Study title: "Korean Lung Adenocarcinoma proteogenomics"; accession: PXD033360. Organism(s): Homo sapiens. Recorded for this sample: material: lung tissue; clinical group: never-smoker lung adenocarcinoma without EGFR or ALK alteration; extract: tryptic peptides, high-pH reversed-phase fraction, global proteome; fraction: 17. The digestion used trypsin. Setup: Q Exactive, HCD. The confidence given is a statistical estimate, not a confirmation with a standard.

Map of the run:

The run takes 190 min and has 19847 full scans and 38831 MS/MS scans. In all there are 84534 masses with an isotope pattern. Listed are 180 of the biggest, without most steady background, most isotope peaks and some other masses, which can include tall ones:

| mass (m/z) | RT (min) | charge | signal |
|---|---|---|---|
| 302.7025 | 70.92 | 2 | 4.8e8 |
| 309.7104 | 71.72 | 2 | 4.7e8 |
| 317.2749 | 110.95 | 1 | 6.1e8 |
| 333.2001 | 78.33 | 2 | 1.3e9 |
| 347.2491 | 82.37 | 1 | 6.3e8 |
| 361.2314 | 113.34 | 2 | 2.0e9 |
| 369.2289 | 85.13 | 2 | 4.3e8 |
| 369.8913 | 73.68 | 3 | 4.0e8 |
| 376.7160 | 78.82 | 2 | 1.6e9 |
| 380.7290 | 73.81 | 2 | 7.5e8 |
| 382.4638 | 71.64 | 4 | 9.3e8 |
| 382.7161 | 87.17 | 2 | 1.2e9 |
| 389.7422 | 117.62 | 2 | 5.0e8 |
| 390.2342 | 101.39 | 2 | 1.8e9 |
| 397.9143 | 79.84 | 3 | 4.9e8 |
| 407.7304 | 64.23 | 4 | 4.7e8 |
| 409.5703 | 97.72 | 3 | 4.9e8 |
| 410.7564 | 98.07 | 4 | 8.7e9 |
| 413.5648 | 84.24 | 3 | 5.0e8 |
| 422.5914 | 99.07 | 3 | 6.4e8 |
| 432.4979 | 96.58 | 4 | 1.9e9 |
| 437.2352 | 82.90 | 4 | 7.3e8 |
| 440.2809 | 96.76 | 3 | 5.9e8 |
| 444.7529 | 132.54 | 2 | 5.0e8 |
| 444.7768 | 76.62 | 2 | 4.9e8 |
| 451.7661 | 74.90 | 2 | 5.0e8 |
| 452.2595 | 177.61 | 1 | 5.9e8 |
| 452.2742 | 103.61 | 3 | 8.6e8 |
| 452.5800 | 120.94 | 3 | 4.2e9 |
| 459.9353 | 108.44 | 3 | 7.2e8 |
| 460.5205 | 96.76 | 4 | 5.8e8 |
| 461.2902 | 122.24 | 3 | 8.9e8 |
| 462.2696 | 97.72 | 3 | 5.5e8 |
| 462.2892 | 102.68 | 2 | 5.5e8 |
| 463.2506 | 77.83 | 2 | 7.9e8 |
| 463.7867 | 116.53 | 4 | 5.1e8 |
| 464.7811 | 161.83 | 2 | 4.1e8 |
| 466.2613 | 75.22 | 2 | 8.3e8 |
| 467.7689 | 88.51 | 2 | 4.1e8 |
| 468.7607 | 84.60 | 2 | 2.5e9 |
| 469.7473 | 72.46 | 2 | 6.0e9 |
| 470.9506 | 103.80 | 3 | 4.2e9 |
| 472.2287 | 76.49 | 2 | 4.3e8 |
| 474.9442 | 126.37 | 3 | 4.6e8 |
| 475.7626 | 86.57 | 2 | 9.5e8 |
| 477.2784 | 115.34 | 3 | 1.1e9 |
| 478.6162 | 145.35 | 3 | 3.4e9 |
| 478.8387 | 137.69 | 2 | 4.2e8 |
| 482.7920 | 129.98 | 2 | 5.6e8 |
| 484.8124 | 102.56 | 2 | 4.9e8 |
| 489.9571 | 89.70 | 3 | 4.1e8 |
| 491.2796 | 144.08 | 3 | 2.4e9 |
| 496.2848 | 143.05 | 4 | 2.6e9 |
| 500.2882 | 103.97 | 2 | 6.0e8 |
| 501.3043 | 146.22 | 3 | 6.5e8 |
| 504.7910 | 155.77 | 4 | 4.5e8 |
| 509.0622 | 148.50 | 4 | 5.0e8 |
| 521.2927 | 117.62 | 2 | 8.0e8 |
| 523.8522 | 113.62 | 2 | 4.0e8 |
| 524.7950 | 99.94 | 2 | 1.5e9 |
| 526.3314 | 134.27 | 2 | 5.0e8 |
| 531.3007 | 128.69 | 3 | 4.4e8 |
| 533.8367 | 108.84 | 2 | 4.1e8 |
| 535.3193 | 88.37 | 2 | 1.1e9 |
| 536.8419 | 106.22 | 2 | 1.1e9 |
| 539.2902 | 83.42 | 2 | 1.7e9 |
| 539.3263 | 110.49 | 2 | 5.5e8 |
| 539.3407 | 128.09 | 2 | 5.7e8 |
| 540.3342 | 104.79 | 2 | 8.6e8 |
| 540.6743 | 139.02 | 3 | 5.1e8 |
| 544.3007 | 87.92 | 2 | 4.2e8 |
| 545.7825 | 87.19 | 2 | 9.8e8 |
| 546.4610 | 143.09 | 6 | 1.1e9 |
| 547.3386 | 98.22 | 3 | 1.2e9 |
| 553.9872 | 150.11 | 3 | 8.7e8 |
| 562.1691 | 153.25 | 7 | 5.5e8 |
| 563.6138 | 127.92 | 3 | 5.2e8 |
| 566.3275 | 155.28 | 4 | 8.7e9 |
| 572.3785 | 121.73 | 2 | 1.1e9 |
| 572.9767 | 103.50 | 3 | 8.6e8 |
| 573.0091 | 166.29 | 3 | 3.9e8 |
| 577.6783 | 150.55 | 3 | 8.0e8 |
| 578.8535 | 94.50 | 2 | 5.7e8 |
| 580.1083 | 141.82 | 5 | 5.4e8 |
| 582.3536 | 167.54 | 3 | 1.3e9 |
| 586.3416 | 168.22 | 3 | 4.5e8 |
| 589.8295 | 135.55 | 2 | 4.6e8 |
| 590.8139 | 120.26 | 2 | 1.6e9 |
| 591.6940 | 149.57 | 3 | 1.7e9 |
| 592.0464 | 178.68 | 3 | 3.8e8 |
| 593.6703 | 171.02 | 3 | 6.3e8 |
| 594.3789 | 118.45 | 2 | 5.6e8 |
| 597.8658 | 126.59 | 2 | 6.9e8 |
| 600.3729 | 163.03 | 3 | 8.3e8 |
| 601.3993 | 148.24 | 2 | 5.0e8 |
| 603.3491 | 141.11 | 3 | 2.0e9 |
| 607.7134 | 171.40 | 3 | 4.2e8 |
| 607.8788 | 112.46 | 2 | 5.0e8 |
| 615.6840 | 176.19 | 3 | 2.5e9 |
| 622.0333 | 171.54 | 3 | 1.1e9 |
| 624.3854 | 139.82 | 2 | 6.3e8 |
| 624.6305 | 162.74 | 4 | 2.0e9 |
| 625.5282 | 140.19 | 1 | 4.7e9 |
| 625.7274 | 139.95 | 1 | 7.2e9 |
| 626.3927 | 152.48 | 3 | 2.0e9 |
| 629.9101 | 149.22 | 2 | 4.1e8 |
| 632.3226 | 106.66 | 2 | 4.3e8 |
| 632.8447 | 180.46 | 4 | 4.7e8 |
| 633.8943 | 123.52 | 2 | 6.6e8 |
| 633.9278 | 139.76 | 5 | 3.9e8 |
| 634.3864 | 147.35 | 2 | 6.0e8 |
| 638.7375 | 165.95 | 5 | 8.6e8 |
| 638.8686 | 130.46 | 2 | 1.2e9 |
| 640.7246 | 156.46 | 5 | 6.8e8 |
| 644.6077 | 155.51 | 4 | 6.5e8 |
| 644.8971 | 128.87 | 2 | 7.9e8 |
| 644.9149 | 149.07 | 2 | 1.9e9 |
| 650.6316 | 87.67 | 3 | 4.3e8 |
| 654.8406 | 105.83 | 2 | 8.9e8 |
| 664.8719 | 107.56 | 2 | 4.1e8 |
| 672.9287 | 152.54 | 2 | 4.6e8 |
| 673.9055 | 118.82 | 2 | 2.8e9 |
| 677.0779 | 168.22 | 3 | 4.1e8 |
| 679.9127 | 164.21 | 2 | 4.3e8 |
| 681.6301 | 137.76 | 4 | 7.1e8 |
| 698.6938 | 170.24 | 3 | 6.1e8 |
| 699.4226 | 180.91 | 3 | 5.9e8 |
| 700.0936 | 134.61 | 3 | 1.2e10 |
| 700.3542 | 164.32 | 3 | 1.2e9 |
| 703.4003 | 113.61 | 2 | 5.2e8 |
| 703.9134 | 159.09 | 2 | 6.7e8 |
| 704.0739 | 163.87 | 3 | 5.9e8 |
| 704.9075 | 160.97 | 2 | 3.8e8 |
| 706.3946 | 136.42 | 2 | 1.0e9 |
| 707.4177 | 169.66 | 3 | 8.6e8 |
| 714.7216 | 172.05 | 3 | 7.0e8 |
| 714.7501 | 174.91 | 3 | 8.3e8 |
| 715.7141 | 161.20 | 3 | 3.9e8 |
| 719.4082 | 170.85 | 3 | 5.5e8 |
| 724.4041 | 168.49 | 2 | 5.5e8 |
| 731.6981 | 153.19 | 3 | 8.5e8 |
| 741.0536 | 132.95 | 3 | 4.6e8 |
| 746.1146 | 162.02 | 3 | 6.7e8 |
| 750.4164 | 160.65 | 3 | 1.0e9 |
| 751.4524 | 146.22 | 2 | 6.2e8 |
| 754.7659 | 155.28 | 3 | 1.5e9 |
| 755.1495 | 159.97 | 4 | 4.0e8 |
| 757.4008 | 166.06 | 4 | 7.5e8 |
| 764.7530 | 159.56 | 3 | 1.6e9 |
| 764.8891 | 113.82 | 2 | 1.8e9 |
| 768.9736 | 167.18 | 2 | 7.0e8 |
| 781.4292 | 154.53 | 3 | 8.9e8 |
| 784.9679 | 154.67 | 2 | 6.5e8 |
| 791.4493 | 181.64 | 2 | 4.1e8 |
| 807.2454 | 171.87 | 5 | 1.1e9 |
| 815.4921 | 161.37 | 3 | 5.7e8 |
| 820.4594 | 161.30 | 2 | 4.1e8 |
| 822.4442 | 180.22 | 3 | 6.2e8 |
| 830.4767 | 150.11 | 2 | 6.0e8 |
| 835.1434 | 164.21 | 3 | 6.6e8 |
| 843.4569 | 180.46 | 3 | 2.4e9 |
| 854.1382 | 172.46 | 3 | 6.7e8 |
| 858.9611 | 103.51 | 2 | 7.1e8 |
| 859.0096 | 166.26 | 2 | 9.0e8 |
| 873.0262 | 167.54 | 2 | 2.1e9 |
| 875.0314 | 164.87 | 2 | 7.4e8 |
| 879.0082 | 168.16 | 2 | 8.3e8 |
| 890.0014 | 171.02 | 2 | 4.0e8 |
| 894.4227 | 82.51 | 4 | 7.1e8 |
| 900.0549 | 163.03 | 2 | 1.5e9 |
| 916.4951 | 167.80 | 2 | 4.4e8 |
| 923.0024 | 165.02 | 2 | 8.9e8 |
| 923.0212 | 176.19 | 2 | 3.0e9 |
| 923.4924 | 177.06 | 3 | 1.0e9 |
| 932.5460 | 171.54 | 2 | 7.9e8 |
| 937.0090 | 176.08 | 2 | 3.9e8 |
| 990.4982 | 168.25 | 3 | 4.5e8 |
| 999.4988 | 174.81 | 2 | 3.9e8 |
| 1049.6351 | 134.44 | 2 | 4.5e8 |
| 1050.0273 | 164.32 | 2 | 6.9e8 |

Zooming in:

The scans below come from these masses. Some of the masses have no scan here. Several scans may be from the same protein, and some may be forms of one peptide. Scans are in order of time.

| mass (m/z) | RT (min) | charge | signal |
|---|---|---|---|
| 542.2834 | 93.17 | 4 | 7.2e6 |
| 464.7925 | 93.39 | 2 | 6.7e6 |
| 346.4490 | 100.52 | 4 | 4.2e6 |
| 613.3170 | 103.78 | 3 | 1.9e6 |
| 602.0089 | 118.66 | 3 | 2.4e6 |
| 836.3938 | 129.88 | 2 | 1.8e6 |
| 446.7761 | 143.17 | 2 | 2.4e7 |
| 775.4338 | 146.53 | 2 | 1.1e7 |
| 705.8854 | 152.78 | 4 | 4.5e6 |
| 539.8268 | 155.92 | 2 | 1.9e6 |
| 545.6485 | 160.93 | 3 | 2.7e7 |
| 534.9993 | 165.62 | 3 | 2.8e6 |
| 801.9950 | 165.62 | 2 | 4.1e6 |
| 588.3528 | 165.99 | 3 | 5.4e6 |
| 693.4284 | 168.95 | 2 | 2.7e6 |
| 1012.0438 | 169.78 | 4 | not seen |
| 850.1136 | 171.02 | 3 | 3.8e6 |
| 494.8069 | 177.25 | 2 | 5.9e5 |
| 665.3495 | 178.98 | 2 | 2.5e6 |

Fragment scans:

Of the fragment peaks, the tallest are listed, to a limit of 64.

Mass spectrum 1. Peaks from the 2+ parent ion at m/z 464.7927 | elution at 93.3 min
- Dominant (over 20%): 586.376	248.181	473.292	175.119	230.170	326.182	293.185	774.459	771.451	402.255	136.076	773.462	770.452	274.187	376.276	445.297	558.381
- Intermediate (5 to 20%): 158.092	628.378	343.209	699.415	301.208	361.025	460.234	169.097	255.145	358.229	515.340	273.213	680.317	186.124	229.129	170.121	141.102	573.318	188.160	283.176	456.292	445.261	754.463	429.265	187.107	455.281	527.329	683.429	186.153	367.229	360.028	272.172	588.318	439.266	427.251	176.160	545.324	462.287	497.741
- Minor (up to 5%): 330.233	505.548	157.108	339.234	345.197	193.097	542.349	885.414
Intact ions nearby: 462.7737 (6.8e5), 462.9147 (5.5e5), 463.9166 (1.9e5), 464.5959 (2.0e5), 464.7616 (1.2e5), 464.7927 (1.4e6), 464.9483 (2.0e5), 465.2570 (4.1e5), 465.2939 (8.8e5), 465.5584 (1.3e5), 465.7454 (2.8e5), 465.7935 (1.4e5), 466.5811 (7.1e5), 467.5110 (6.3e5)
Assignment: [+229.1629]-ATALPAR (very strong)
Source protein: Pre-mRNA-splicing factor SYF1 (XAB2, Q9HCS7)
What each peak is: 586.376 b4, 473.292 b3, 175.119 y1, 230.170 cleaved tag, 326.182 y3-NH3, 402.255 b2, 445.297 a3, 558.381 a4, 158.092 y1-NH3, 628.378 y6, 343.209 y3, 301.208 b1, 169.097 int PA, 273.213 a1, 229.129 y2-NH3, 141.102 int PA-CO, 456.292 y4, 754.463 b6, 455.281 b3-H2O, 527.329 y5, 683.429 b5, 439.266 y4-NH3, 157.108 y1-H2O

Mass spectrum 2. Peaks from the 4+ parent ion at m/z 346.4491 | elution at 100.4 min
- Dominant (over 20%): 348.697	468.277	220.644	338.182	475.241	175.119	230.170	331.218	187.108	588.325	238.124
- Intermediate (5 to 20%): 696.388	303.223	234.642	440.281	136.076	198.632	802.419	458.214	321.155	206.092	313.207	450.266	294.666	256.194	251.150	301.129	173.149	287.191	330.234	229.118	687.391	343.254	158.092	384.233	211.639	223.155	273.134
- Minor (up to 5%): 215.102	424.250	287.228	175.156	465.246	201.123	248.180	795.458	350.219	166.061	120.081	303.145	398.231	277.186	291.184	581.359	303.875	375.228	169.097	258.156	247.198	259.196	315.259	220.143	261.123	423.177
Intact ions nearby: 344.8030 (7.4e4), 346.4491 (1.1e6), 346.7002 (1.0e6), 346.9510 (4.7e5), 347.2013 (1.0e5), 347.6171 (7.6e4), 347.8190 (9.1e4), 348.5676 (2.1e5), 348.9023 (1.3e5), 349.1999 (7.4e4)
Assignment: [+229.1629]-THIDVIHYR (very strong)
Source protein: DNA replication licensing factor MCM4 (MCM4, P33991)
What each peak is: 348.697 b4(2+), 468.277 b2, 338.182 y2, 475.241 y3, 175.119 y1, 230.170 cleaved tag, 331.218 b1, 187.108 int DV-CO, 588.325 y4, 238.124 y3(2+), 696.388 b4, 303.223 a1, 234.642 b2(2+), 440.281 a2, 136.076 imm(Y), 802.419 y6, 458.214 y3-NH3, 321.155 y2-NH3, 450.266 b2-H2O, 294.666 y4(2+), 251.150 int HI, 301.129 int HY, 229.118 int ID, 687.391 y5, 158.092 y1-NH3, 223.155 int HI-CO, 273.134 int HY-CO, 215.102 int DV, 465.246 int HIDV, 201.123 int ID-CO, 795.458 b5, 350.219 int VIH, 398.231 b5(2+), 291.184 b3(2+), 581.359 b3

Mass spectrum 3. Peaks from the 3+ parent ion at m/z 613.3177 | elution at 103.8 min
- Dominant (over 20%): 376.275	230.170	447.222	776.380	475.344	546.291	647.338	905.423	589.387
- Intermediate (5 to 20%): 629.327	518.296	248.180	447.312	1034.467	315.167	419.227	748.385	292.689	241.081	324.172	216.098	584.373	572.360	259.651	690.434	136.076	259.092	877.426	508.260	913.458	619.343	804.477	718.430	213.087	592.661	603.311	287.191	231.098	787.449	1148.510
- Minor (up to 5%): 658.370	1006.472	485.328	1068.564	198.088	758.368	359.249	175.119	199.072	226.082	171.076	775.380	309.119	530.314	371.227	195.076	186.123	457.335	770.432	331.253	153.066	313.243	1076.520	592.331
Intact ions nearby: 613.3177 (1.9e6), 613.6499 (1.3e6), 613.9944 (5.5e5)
Assignment: [+229.1629]-GC[+57.0215]VTEEENTNVK[+229.1629] (very strong)
Source protein: Ral GTPase-activating protein subunit alpha-2 (RALGAPA2, Q2PPJ7)
What each peak is: 376.275 y1, 230.170 cleaved tag, 447.222 b2, 776.380 b5, 475.344 y2, 546.291 b3, 647.338 b4, 905.423 b6, 589.387 y3, 629.327 b4-H2O, 518.296 a3, 1034.467 b7, 315.167 int TNV, 419.227 a2, 748.385 a5, 241.081 int EE-H2O, 216.098 int NT, 572.360 y3-NH3, 690.434 y4, 259.092 int EE, 877.426 a6, 619.343 a4, 804.477 y5, 213.087 int TE-H2O, 287.191 b1, 231.098 int TE, 787.449 y5-NH3, 1148.510 b8, 1006.472 a7, 198.088 int NT-H2O, 758.368 b5-H2O, 359.249 y1-NH3, 457.335 y2-H2O

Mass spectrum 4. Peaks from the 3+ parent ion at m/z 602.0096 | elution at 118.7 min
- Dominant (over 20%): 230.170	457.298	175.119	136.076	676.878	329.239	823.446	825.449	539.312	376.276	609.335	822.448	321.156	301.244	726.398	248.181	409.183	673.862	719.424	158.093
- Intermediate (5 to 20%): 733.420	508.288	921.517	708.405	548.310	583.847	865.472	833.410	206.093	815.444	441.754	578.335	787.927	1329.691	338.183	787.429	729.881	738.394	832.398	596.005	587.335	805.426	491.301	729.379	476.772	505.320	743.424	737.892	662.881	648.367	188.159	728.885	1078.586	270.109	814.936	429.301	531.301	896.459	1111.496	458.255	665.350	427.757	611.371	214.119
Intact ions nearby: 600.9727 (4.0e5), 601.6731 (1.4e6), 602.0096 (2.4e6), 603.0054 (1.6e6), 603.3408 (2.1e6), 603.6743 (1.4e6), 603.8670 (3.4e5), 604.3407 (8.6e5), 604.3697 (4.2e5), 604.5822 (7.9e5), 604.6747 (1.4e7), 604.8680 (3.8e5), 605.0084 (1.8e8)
Assignment: [+229.1629]-VQPGDRVNVTGIYR as its M+1 isotope (very strong)
Source protein: DNA replication licensing factor MCM4 (MCM4, P33991)
What each peak is: 230.170 cleaved tag, 457.298 b2, 175.119 y1, 136.076 imm(Y), 676.878 b11(2+), 329.239 b1, 823.446 y7 isotope, 539.312 y9(2+), 609.335 y5, 822.448 y7, 321.156 y2-NH3, 301.244 a1, 726.398 b5, 673.862 y12(2+), 158.093 y1-NH3, 733.420 b12(2+), 508.288 y4, 921.517 y8, 708.405 y6, 548.310 b8(2+), 865.472 b6-NH3, 441.754 b6(2+), 1329.691 y12-NH3, 338.183 y2, 729.881 y13-NH3(2+) isotope, 738.394 y13(2+) isotope, 596.005 precursor-NH3(3+), 805.426 y7-NH3, 729.379 y13-NH3(2+), 737.892 y13(2+), 648.367 b10(2+), 728.885 y13-H2O(2+), 1078.586 b8-NH3, 270.109 int PGD, 429.301 a2, 665.350 y12-NH3(2+), 611.371 b4, 214.119 int VN

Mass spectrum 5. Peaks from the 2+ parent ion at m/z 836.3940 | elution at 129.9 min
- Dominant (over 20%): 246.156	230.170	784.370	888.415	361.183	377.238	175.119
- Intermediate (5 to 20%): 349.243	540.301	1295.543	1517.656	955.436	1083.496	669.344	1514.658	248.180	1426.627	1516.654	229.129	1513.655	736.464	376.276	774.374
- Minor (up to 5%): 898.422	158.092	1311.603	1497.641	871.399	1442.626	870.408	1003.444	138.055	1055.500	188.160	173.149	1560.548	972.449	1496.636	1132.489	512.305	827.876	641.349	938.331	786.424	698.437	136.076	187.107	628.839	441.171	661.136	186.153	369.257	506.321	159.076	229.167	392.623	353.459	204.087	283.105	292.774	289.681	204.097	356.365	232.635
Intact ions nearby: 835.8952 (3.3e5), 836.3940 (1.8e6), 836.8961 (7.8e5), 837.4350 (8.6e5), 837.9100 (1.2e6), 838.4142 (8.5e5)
Assignment: [+229.1629]-FYEDNGQLDDAR (very strong)
Source protein: Pre-mRNA-splicing factor SYF1 (XAB2, Q9HCS7)
What each peak is: 246.156 y2, 230.170 cleaved tag, 784.370 b4, 888.415 y8, 361.183 y3, 377.238 b1, 175.119 y1, 349.243 a1, 540.301 b2, 1295.543 y11, 955.436 b6, 1083.496 b7, 669.344 b3, 1426.627 b10, 229.129 y2-NH3, 774.374 y7, 158.092 y1-NH3, 1311.603 b9, 870.408 y8-H2O, 1003.444 y9, 1055.500 a7, 1132.489 y10, 512.305 a2, 827.876 precursor-NH3(2+), 641.349 a3, 136.076 imm(Y)

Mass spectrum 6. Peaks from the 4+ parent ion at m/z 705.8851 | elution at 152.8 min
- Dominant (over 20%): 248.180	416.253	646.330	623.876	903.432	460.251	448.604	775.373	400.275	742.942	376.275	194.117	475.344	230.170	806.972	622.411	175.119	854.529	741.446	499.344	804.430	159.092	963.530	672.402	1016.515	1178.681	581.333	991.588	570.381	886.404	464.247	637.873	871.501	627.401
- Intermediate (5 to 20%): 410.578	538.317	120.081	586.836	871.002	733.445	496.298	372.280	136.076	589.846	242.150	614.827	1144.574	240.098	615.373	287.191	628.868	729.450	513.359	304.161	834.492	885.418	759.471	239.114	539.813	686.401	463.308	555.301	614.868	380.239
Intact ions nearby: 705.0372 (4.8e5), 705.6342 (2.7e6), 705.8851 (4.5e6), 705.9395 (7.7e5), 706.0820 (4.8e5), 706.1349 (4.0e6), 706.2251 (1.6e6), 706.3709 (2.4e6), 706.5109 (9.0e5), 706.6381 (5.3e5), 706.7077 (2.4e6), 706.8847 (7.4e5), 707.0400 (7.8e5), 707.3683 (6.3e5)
Assignment: [+229.1629]-GIVQNLHSM[+15.9949]LPIQQLQEWGVER (strong)
Source protein: Sedoheptulokinase (SHPK, Q9UHJ6)
What each peak is: 646.330 y5, 903.432 y7, 460.251 y4, 775.373 y6, 400.275 b2, 230.170 cleaved tag, 175.119 y1, 854.529 b6, 741.446 b5, 499.344 b3, 159.092 imm(W), 1016.515 y8, 991.588 b7, 886.404 y7-NH3, 627.401 b4, 496.298 b7(2+), 372.280 a2, 1144.574 y9, 287.191 b1, 304.161 y2, 885.418 y7-H2O, 539.813 b8(2+)

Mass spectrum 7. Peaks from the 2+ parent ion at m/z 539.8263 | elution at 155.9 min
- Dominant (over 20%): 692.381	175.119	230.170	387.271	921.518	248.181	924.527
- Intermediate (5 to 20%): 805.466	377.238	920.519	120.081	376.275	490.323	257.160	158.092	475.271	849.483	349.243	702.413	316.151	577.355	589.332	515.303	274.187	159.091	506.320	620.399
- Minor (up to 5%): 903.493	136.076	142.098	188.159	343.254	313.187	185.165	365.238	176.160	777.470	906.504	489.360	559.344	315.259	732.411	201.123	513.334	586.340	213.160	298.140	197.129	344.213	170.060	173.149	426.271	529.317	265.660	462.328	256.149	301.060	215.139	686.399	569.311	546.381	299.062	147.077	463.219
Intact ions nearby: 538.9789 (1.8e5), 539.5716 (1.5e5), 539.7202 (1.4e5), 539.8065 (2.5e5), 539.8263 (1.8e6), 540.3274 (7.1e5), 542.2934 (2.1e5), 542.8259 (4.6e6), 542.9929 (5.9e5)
Assignment: [+229.1629]-FLSDIVR (very strong)
Source protein: Dual E2 ubiquitin-conjugating enzyme/E3 ubiquitin-protein ligase BIRC6 (BIRC6, Q9NR09)
What each peak is: 692.381 b4, 175.119 y1, 230.170 cleaved tag, 387.271 y3, 805.466 b5, 377.238 b1, 120.081 imm(F), 490.323 b2, 257.160 y2-NH3, 158.092 y1-NH3, 349.243 a1, 702.413 y6, 316.151 int LSD, 577.355 b3, 589.332 y5, 274.187 y2, 185.165 int IV-CO, 777.470 a5, 559.344 b3-H2O, 201.123 int LS, 213.160 int IV, 298.140 int LSD-H2O, 462.328 a2

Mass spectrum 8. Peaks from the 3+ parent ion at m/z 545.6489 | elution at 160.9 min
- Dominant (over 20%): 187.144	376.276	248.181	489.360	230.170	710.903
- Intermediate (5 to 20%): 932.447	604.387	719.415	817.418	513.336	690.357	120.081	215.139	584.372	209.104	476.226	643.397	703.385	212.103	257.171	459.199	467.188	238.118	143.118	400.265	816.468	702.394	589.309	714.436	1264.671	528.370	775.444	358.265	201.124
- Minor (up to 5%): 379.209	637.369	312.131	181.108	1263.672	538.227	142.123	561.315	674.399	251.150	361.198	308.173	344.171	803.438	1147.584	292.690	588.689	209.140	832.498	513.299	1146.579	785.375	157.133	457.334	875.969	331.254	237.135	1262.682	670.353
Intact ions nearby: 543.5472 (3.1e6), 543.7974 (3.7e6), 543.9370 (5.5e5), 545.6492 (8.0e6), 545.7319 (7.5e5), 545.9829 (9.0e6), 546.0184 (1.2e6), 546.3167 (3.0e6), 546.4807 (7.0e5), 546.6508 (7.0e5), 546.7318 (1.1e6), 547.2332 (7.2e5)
Assignment: TLFGRDLLDDLK[+229.1629] (very strong)
Source protein: Annexin A5 (ANXA5, P08758)
What each peak is: 187.144 a2, 376.276 y1, 489.360 y2, 230.170 cleaved tag, 710.903 y10(2+), 604.387 y3, 719.415 y4, 690.357 b6, 120.081 imm(F), 215.139 b2, 476.226 int FGRD, 702.394 y4-NH3, 775.444 a7, 358.265 y1-H2O, 637.369 y9(2+), 361.198 int FGR, 803.438 b7, 1147.584 b10 isotope, 832.498 y5, 1146.579 b10

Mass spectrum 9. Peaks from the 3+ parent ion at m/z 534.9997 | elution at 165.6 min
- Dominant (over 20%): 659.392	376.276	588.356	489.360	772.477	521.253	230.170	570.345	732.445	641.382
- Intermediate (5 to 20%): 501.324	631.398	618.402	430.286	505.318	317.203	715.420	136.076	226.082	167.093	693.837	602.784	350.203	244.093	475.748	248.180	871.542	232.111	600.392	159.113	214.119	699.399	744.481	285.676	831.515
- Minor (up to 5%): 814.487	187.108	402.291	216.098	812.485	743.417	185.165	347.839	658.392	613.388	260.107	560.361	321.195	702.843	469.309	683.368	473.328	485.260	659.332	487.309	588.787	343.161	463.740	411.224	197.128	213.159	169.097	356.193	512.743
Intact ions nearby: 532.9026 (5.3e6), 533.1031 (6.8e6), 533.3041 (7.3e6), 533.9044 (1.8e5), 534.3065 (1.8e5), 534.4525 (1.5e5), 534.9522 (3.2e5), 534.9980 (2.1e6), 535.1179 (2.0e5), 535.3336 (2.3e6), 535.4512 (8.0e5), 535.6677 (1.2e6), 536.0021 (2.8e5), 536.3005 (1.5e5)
Assignment: [+229.1629]-SIASAIVNELK[+229.1629] (very strong)
Source protein: Dual E2 ubiquitin-conjugating enzyme/E3 ubiquitin-protein ligase BIRC6 (BIRC6, Q9NR09)
What each peak is: 659.392 b5, 376.276 y1, 588.356 b4, 489.360 y2, 772.477 b6, 230.170 cleaved tag, 570.345 b4-H2O, 732.445 y4, 641.382 b5-H2O, 501.324 b3, 631.398 a5, 618.402 y3, 430.286 b2, 317.203 b1, 715.420 y4-NH3, 226.082 int NE-H2O, 244.093 int NE, 871.542 b7, 600.392 y3-H2O, 214.119 int VN, 744.481 a6, 831.515 y5, 814.487 y5-NH3, 402.291 a2, 216.098 int NE-CO, 185.165 int IV-CO, 560.361 a4, 473.328 a3, 343.161 int VNE, 213.159 int IV

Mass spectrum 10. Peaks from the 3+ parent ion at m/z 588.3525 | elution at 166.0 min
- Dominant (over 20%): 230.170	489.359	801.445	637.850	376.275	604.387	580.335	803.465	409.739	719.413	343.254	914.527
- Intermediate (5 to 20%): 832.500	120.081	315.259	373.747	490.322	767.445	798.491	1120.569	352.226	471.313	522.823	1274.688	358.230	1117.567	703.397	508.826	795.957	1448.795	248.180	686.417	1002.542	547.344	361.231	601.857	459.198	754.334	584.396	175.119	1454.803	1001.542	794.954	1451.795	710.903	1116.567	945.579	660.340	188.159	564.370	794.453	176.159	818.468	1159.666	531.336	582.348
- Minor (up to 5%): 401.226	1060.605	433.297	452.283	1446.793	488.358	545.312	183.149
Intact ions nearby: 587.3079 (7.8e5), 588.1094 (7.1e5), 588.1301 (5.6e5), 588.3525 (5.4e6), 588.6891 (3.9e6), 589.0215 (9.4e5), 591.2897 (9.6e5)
Compared with scan 8, the neutral mass is about 128.11 Da heavier. Recurring here: scan 8's y1, y2, y3, y4, y5 and y10(2+). Moved by the same mass: that scan's b2 to 343.254 (b1 here), b6 to 818.468 (b5 here), b10 to 1274.688 (b9 here).
Assignment: [+229.1629]-LFGRDLLDDLK[+229.1629] (very strong)
Source protein: Annexin A5 (ANXA5, P08758)
What each peak is: 230.170 cleaved tag, 489.359 y2, 801.445 b5-NH3, 637.850 b9(2+), 376.275 y1, 604.387 y3, 580.335 b8(2+), 409.739 b5(2+), 719.413 y4, 343.254 b1, 914.527 b6-NH3, 832.500 y5, 120.081 imm(F), 315.259 a1, 490.322 b2, 352.226 b4(2+), 522.823 b7(2+), 1274.688 b9, 686.417 b4-NH3, 547.344 b3, 710.903 y10(2+), 945.579 y6, 818.468 b5, 1159.666 b8, 582.348 precursor-H2O(3+), 401.226 b5-NH3(2+), 1060.605 y7

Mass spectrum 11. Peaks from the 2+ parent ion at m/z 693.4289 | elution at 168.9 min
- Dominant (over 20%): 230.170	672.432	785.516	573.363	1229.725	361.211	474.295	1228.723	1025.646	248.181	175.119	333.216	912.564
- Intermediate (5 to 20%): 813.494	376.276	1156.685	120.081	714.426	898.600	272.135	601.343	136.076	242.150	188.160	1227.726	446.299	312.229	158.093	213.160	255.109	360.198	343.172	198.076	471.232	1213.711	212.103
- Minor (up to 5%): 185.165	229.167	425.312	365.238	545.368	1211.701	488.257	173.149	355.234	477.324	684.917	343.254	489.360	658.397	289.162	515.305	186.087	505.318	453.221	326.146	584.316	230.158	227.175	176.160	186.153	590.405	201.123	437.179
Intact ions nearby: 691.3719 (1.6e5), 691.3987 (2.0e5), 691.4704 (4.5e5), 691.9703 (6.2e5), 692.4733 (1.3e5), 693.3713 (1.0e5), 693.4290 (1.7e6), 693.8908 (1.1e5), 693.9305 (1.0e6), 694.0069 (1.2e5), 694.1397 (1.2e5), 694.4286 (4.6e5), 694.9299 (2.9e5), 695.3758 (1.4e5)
Assignment: [+229.1629]-MLVVLLQANR (very strong)
Source protein: Annexin A5 (ANXA5, P08758)
What each peak is: 230.170 cleaved tag, 672.432 b4, 785.516 b5, 573.363 b3, 361.211 b1, 474.295 b2, 1025.646 y9, 175.119 y1, 333.216 a1, 912.564 y8, 813.494 y7, 714.426 y6, 898.600 b6, 272.135 y2-NH3, 601.343 y5, 242.150 int LQ, 446.299 a2, 312.229 int LVV, 158.093 y1-NH3, 213.160 int LV, 360.198 y3, 343.172 y3-NH3, 471.232 y4-NH3, 185.165 int LV-CO, 425.312 int LVVL, 545.368 a3, 488.257 y4, 355.234 int LLQ, 684.917 precursor-NH3(2+), 289.162 y2, 186.087 int AN, 584.316 y5-NH3, 227.175 int LL

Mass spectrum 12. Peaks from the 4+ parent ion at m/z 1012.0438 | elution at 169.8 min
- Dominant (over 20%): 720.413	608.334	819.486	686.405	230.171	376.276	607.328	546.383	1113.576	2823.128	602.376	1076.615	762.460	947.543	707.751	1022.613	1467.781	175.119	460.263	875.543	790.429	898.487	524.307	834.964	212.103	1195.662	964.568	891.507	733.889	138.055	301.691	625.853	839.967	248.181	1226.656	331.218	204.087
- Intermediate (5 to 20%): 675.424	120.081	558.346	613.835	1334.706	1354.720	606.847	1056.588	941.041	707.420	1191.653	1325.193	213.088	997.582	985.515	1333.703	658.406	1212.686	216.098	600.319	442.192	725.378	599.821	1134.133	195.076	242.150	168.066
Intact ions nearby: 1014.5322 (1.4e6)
Assignment: [+229.1629]-TEFLVQM[+15.9949]QGVGNNNDGTLVLGATNIPWVLDSAIRR as its M+1 isotope (moderate); else [+229.1629]-TEFLVQM[+15.9949]QGVGNNN[+0.9840]DGTLVLGATNIPWVLDSAIRR (very weak)
A deamidated peptide is hard to tell from a heavier isotope of the unmodified one.
Source protein: Vacuolar protein sorting-associated protein 4A (VPS4A, Q9UN37)
What each peak is (first sequence): 720.413 b4, 608.334 b3 isotope, 819.486 b5, 230.171 cleaved tag, 607.328 b3, 602.376 y5, 1076.615 y20(2+), 947.543 b6, 175.119 y1, 460.263 b2, 834.964 y15(2+), 1195.662 y10-NH3, 891.507 y16(2+), 301.691 y5(2+), 331.218 b1, 120.081 imm(F), 606.847 y10(2+), 941.041 y17(2+), 1325.193 y25-NH3(2+), 997.582 y18(2+), 1333.703 y25(2+), 1212.686 y10, 1134.133 y21(2+), 242.150 int LGA

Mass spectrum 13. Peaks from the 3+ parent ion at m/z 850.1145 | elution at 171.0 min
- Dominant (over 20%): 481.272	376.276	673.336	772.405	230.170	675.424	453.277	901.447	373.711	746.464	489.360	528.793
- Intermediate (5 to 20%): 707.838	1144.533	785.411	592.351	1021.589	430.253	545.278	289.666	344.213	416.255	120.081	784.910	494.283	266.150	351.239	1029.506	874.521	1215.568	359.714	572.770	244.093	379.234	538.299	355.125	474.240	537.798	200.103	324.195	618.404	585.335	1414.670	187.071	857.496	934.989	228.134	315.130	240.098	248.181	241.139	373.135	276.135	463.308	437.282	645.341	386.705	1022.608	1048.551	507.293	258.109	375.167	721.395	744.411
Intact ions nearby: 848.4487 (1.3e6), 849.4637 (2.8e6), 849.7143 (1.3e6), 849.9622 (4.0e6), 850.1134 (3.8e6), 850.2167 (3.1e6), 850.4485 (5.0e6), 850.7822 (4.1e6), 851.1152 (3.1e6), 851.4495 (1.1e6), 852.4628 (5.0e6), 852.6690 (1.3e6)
Assignment: [+229.1629]-DEAQVEQDAQALFQAGELK[+229.1629] (very strong)
Source protein: Annexin A5 (ANXA5, P08758)
What each peak is: 376.276 y1, 673.336 b4, 772.405 b5, 230.170 cleaved tag, 675.424 y4, 901.447 b6, 746.464 y5, 489.360 y2, 1144.533 b8, 1021.589 y7, 545.278 b3, 120.081 imm(F), 1029.506 b7, 874.521 y6, 1215.568 b9, 244.093 int QD, 355.125 int EQD-H2O, 474.240 b2, 200.103 int AQ, 618.404 y3, 1414.670 b11, 187.071 int DA, 857.496 y6-NH3, 228.134 int QV, 315.130 int QDA, 240.098 int EQ-H2O, 373.135 int EQD, 276.135 int FQ, 645.341 a4, 258.109 int EQ, 744.411 a5

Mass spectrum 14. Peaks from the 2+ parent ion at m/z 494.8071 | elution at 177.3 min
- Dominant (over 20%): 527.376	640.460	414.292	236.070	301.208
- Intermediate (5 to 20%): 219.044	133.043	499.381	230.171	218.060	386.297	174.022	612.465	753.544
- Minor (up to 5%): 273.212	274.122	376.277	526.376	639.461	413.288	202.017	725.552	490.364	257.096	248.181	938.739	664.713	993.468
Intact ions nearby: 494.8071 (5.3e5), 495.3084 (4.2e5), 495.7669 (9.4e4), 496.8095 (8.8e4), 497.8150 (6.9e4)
Assignment: [+229.1629]-ALLLLC[+57.0215]G (very strong)
Source protein: Annexin A5 (ANXA5, P08758) (or a close relative)
What each peak is: 527.376 b3, 640.460 b4, 414.292 b2, 236.070 y2, 301.208 b1, 133.043 imm(C(cam)), 499.381 a3, 230.171 cleaved tag, 218.060 y2-H2O, 386.297 a2, 612.465 a4, 753.544 b5, 273.212 a1, 274.122 int LC[+57.0215], 725.552 a5

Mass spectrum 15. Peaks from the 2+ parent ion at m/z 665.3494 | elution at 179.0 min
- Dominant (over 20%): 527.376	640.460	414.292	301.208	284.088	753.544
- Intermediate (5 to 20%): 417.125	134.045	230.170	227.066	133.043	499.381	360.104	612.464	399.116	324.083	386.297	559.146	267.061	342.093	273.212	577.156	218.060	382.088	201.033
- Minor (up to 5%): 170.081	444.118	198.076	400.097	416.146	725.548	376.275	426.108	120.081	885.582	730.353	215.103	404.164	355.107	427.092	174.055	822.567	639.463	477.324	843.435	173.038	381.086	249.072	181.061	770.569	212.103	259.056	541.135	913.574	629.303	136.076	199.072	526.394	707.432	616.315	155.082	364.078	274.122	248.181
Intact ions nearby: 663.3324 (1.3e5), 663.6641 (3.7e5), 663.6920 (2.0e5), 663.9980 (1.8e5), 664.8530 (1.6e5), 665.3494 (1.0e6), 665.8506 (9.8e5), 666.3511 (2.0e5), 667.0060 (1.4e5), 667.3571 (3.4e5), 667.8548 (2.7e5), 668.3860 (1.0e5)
Against scan 14, the neutral mass is about 341.08 Da heavier. Shared peaks include scan 14's b1, b2, b3, b4 and b5. Shifted by that mass: that scan's y2 to 577.156 (y5 here).
Assignment: [+229.1629]-ALLLLC[+57.0215]GE[-18.0106]DD (moderate); else [+229.1629]-ALLLLC[+57.0215]GED[-18.0106]D (very weak)
Too few site-determining ions to place the modification firmly.
Source protein: Annexin A5 (ANXA5, P08758)
What each peak is (first sequence): 527.376 b3, 640.460 b4, 414.292 b2, 301.208 b1, 284.088 int GE[-18.0106]D, 753.544 b5, 417.125 y4, 134.045 y1, 230.170 cleaved tag, 227.066 int E[-18.0106]D, 133.043 imm(C(cam)), 499.381 a3, 360.104 y3, 612.464 a4, 399.116 y4-H2O, 386.297 a2, 559.146 y5-H2O, 342.093 y3-H2O, 273.212 a1, 577.156 y5, 218.060 int C[+57.0215]G, 444.118 int C[+57.0215]GE[-18.0106]D, 725.548 a5, 885.582 a6, 249.072 y2, 913.574 b6, 199.072 int E[-18.0106]D-CO, 274.122 int LC[+57.0215]

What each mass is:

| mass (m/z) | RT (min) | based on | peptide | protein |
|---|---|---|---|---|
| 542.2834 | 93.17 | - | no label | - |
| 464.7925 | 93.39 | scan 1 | [+229.1629]-ATALPAR | XAB2 |
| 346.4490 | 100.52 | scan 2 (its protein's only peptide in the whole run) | [+229.1629]-THIDVIHYR | MCM4 (rests on one peptide) |
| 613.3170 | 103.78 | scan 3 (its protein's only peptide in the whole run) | [+229.1629]-GC[+57.0215]VTEEENTNVK[+229.1629] | RALGAPA2 (rests on one peptide) |
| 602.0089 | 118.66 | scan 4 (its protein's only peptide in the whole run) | [+229.1629]-VQPGDRVNVTGIYR as its M+1 isotope | MCM4 (rests on one peptide) |
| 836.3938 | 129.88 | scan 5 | [+229.1629]-FYEDNGQLDDAR | XAB2 |
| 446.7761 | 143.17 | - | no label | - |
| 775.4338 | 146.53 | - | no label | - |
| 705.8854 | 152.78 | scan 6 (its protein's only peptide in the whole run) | [+229.1629]-GIVQNLHSM[+15.9949]LPIQQLQEWGVER | SHPK (rests on one peptide) |
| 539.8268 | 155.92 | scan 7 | [+229.1629]-FLSDIVR | BIRC6 |
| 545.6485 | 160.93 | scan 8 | TLFGRDLLDDLK[+229.1629] | ANXA5 |
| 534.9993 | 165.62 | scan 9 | [+229.1629]-SIASAIVNELK[+229.1629] | BIRC6 |
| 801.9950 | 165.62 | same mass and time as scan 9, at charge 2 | [+229.1629]-SIASAIVNELK[+229.1629] | BIRC6 |
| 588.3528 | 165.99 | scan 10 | [+229.1629]-LFGRDLLDDLK[+229.1629] | ANXA5 |
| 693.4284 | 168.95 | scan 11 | [+229.1629]-MLVVLLQANR | ANXA5 |
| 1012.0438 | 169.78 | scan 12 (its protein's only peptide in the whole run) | [+229.1629]-TEFLVQM[+15.9949]QGVGNNNDGTLVLGATNIPWVLDSAIRR as its M+1 isotope (uncertain) | VPS4A (rests on one peptide) |
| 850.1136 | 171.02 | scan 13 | [+229.1629]-DEAQVEQDAQALFQAGELK[+229.1629] | ANXA5 |
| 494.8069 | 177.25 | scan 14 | [+229.1629]-ALLLLC[+57.0215]G | ANXA5 (or a close relative) |
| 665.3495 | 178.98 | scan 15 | [+229.1629]-ALLLLC[+57.0215]GE[-18.0106]DD (site uncertain) | ANXA5 |

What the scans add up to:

- Scans 1 and 5: 2 peptides of Pre-mRNA-splicing factor SYF1 (XAB2, Q9HCS7). These scans cover residues 404-415 and 459-465 of its 855 residues.
- Scans 2 and 4: 2 peptides of DNA replication licensing factor MCM4 (MCM4, P33991). These scans cover residues 382-395 and 414-422 of its 863 residues.
- Scans 7 and 9: 2 peptides of Dual E2 ubiquitin-conjugating enzyme/E3 ubiquitin-protein ligase BIRC6 (BIRC6, Q9NR09). These scans cover residues 230-240 and 1384-1390 of its 4857 residues.
- Scans 8, 10, 11, 13, 14 and 15: 6 peptides of Annexin A5 (ANXA5, P08758). These scans cover residues 59-70, 152-161, 168-186 and 311-320 of its 320 residues. 1 of the peptides could also come from a close relative.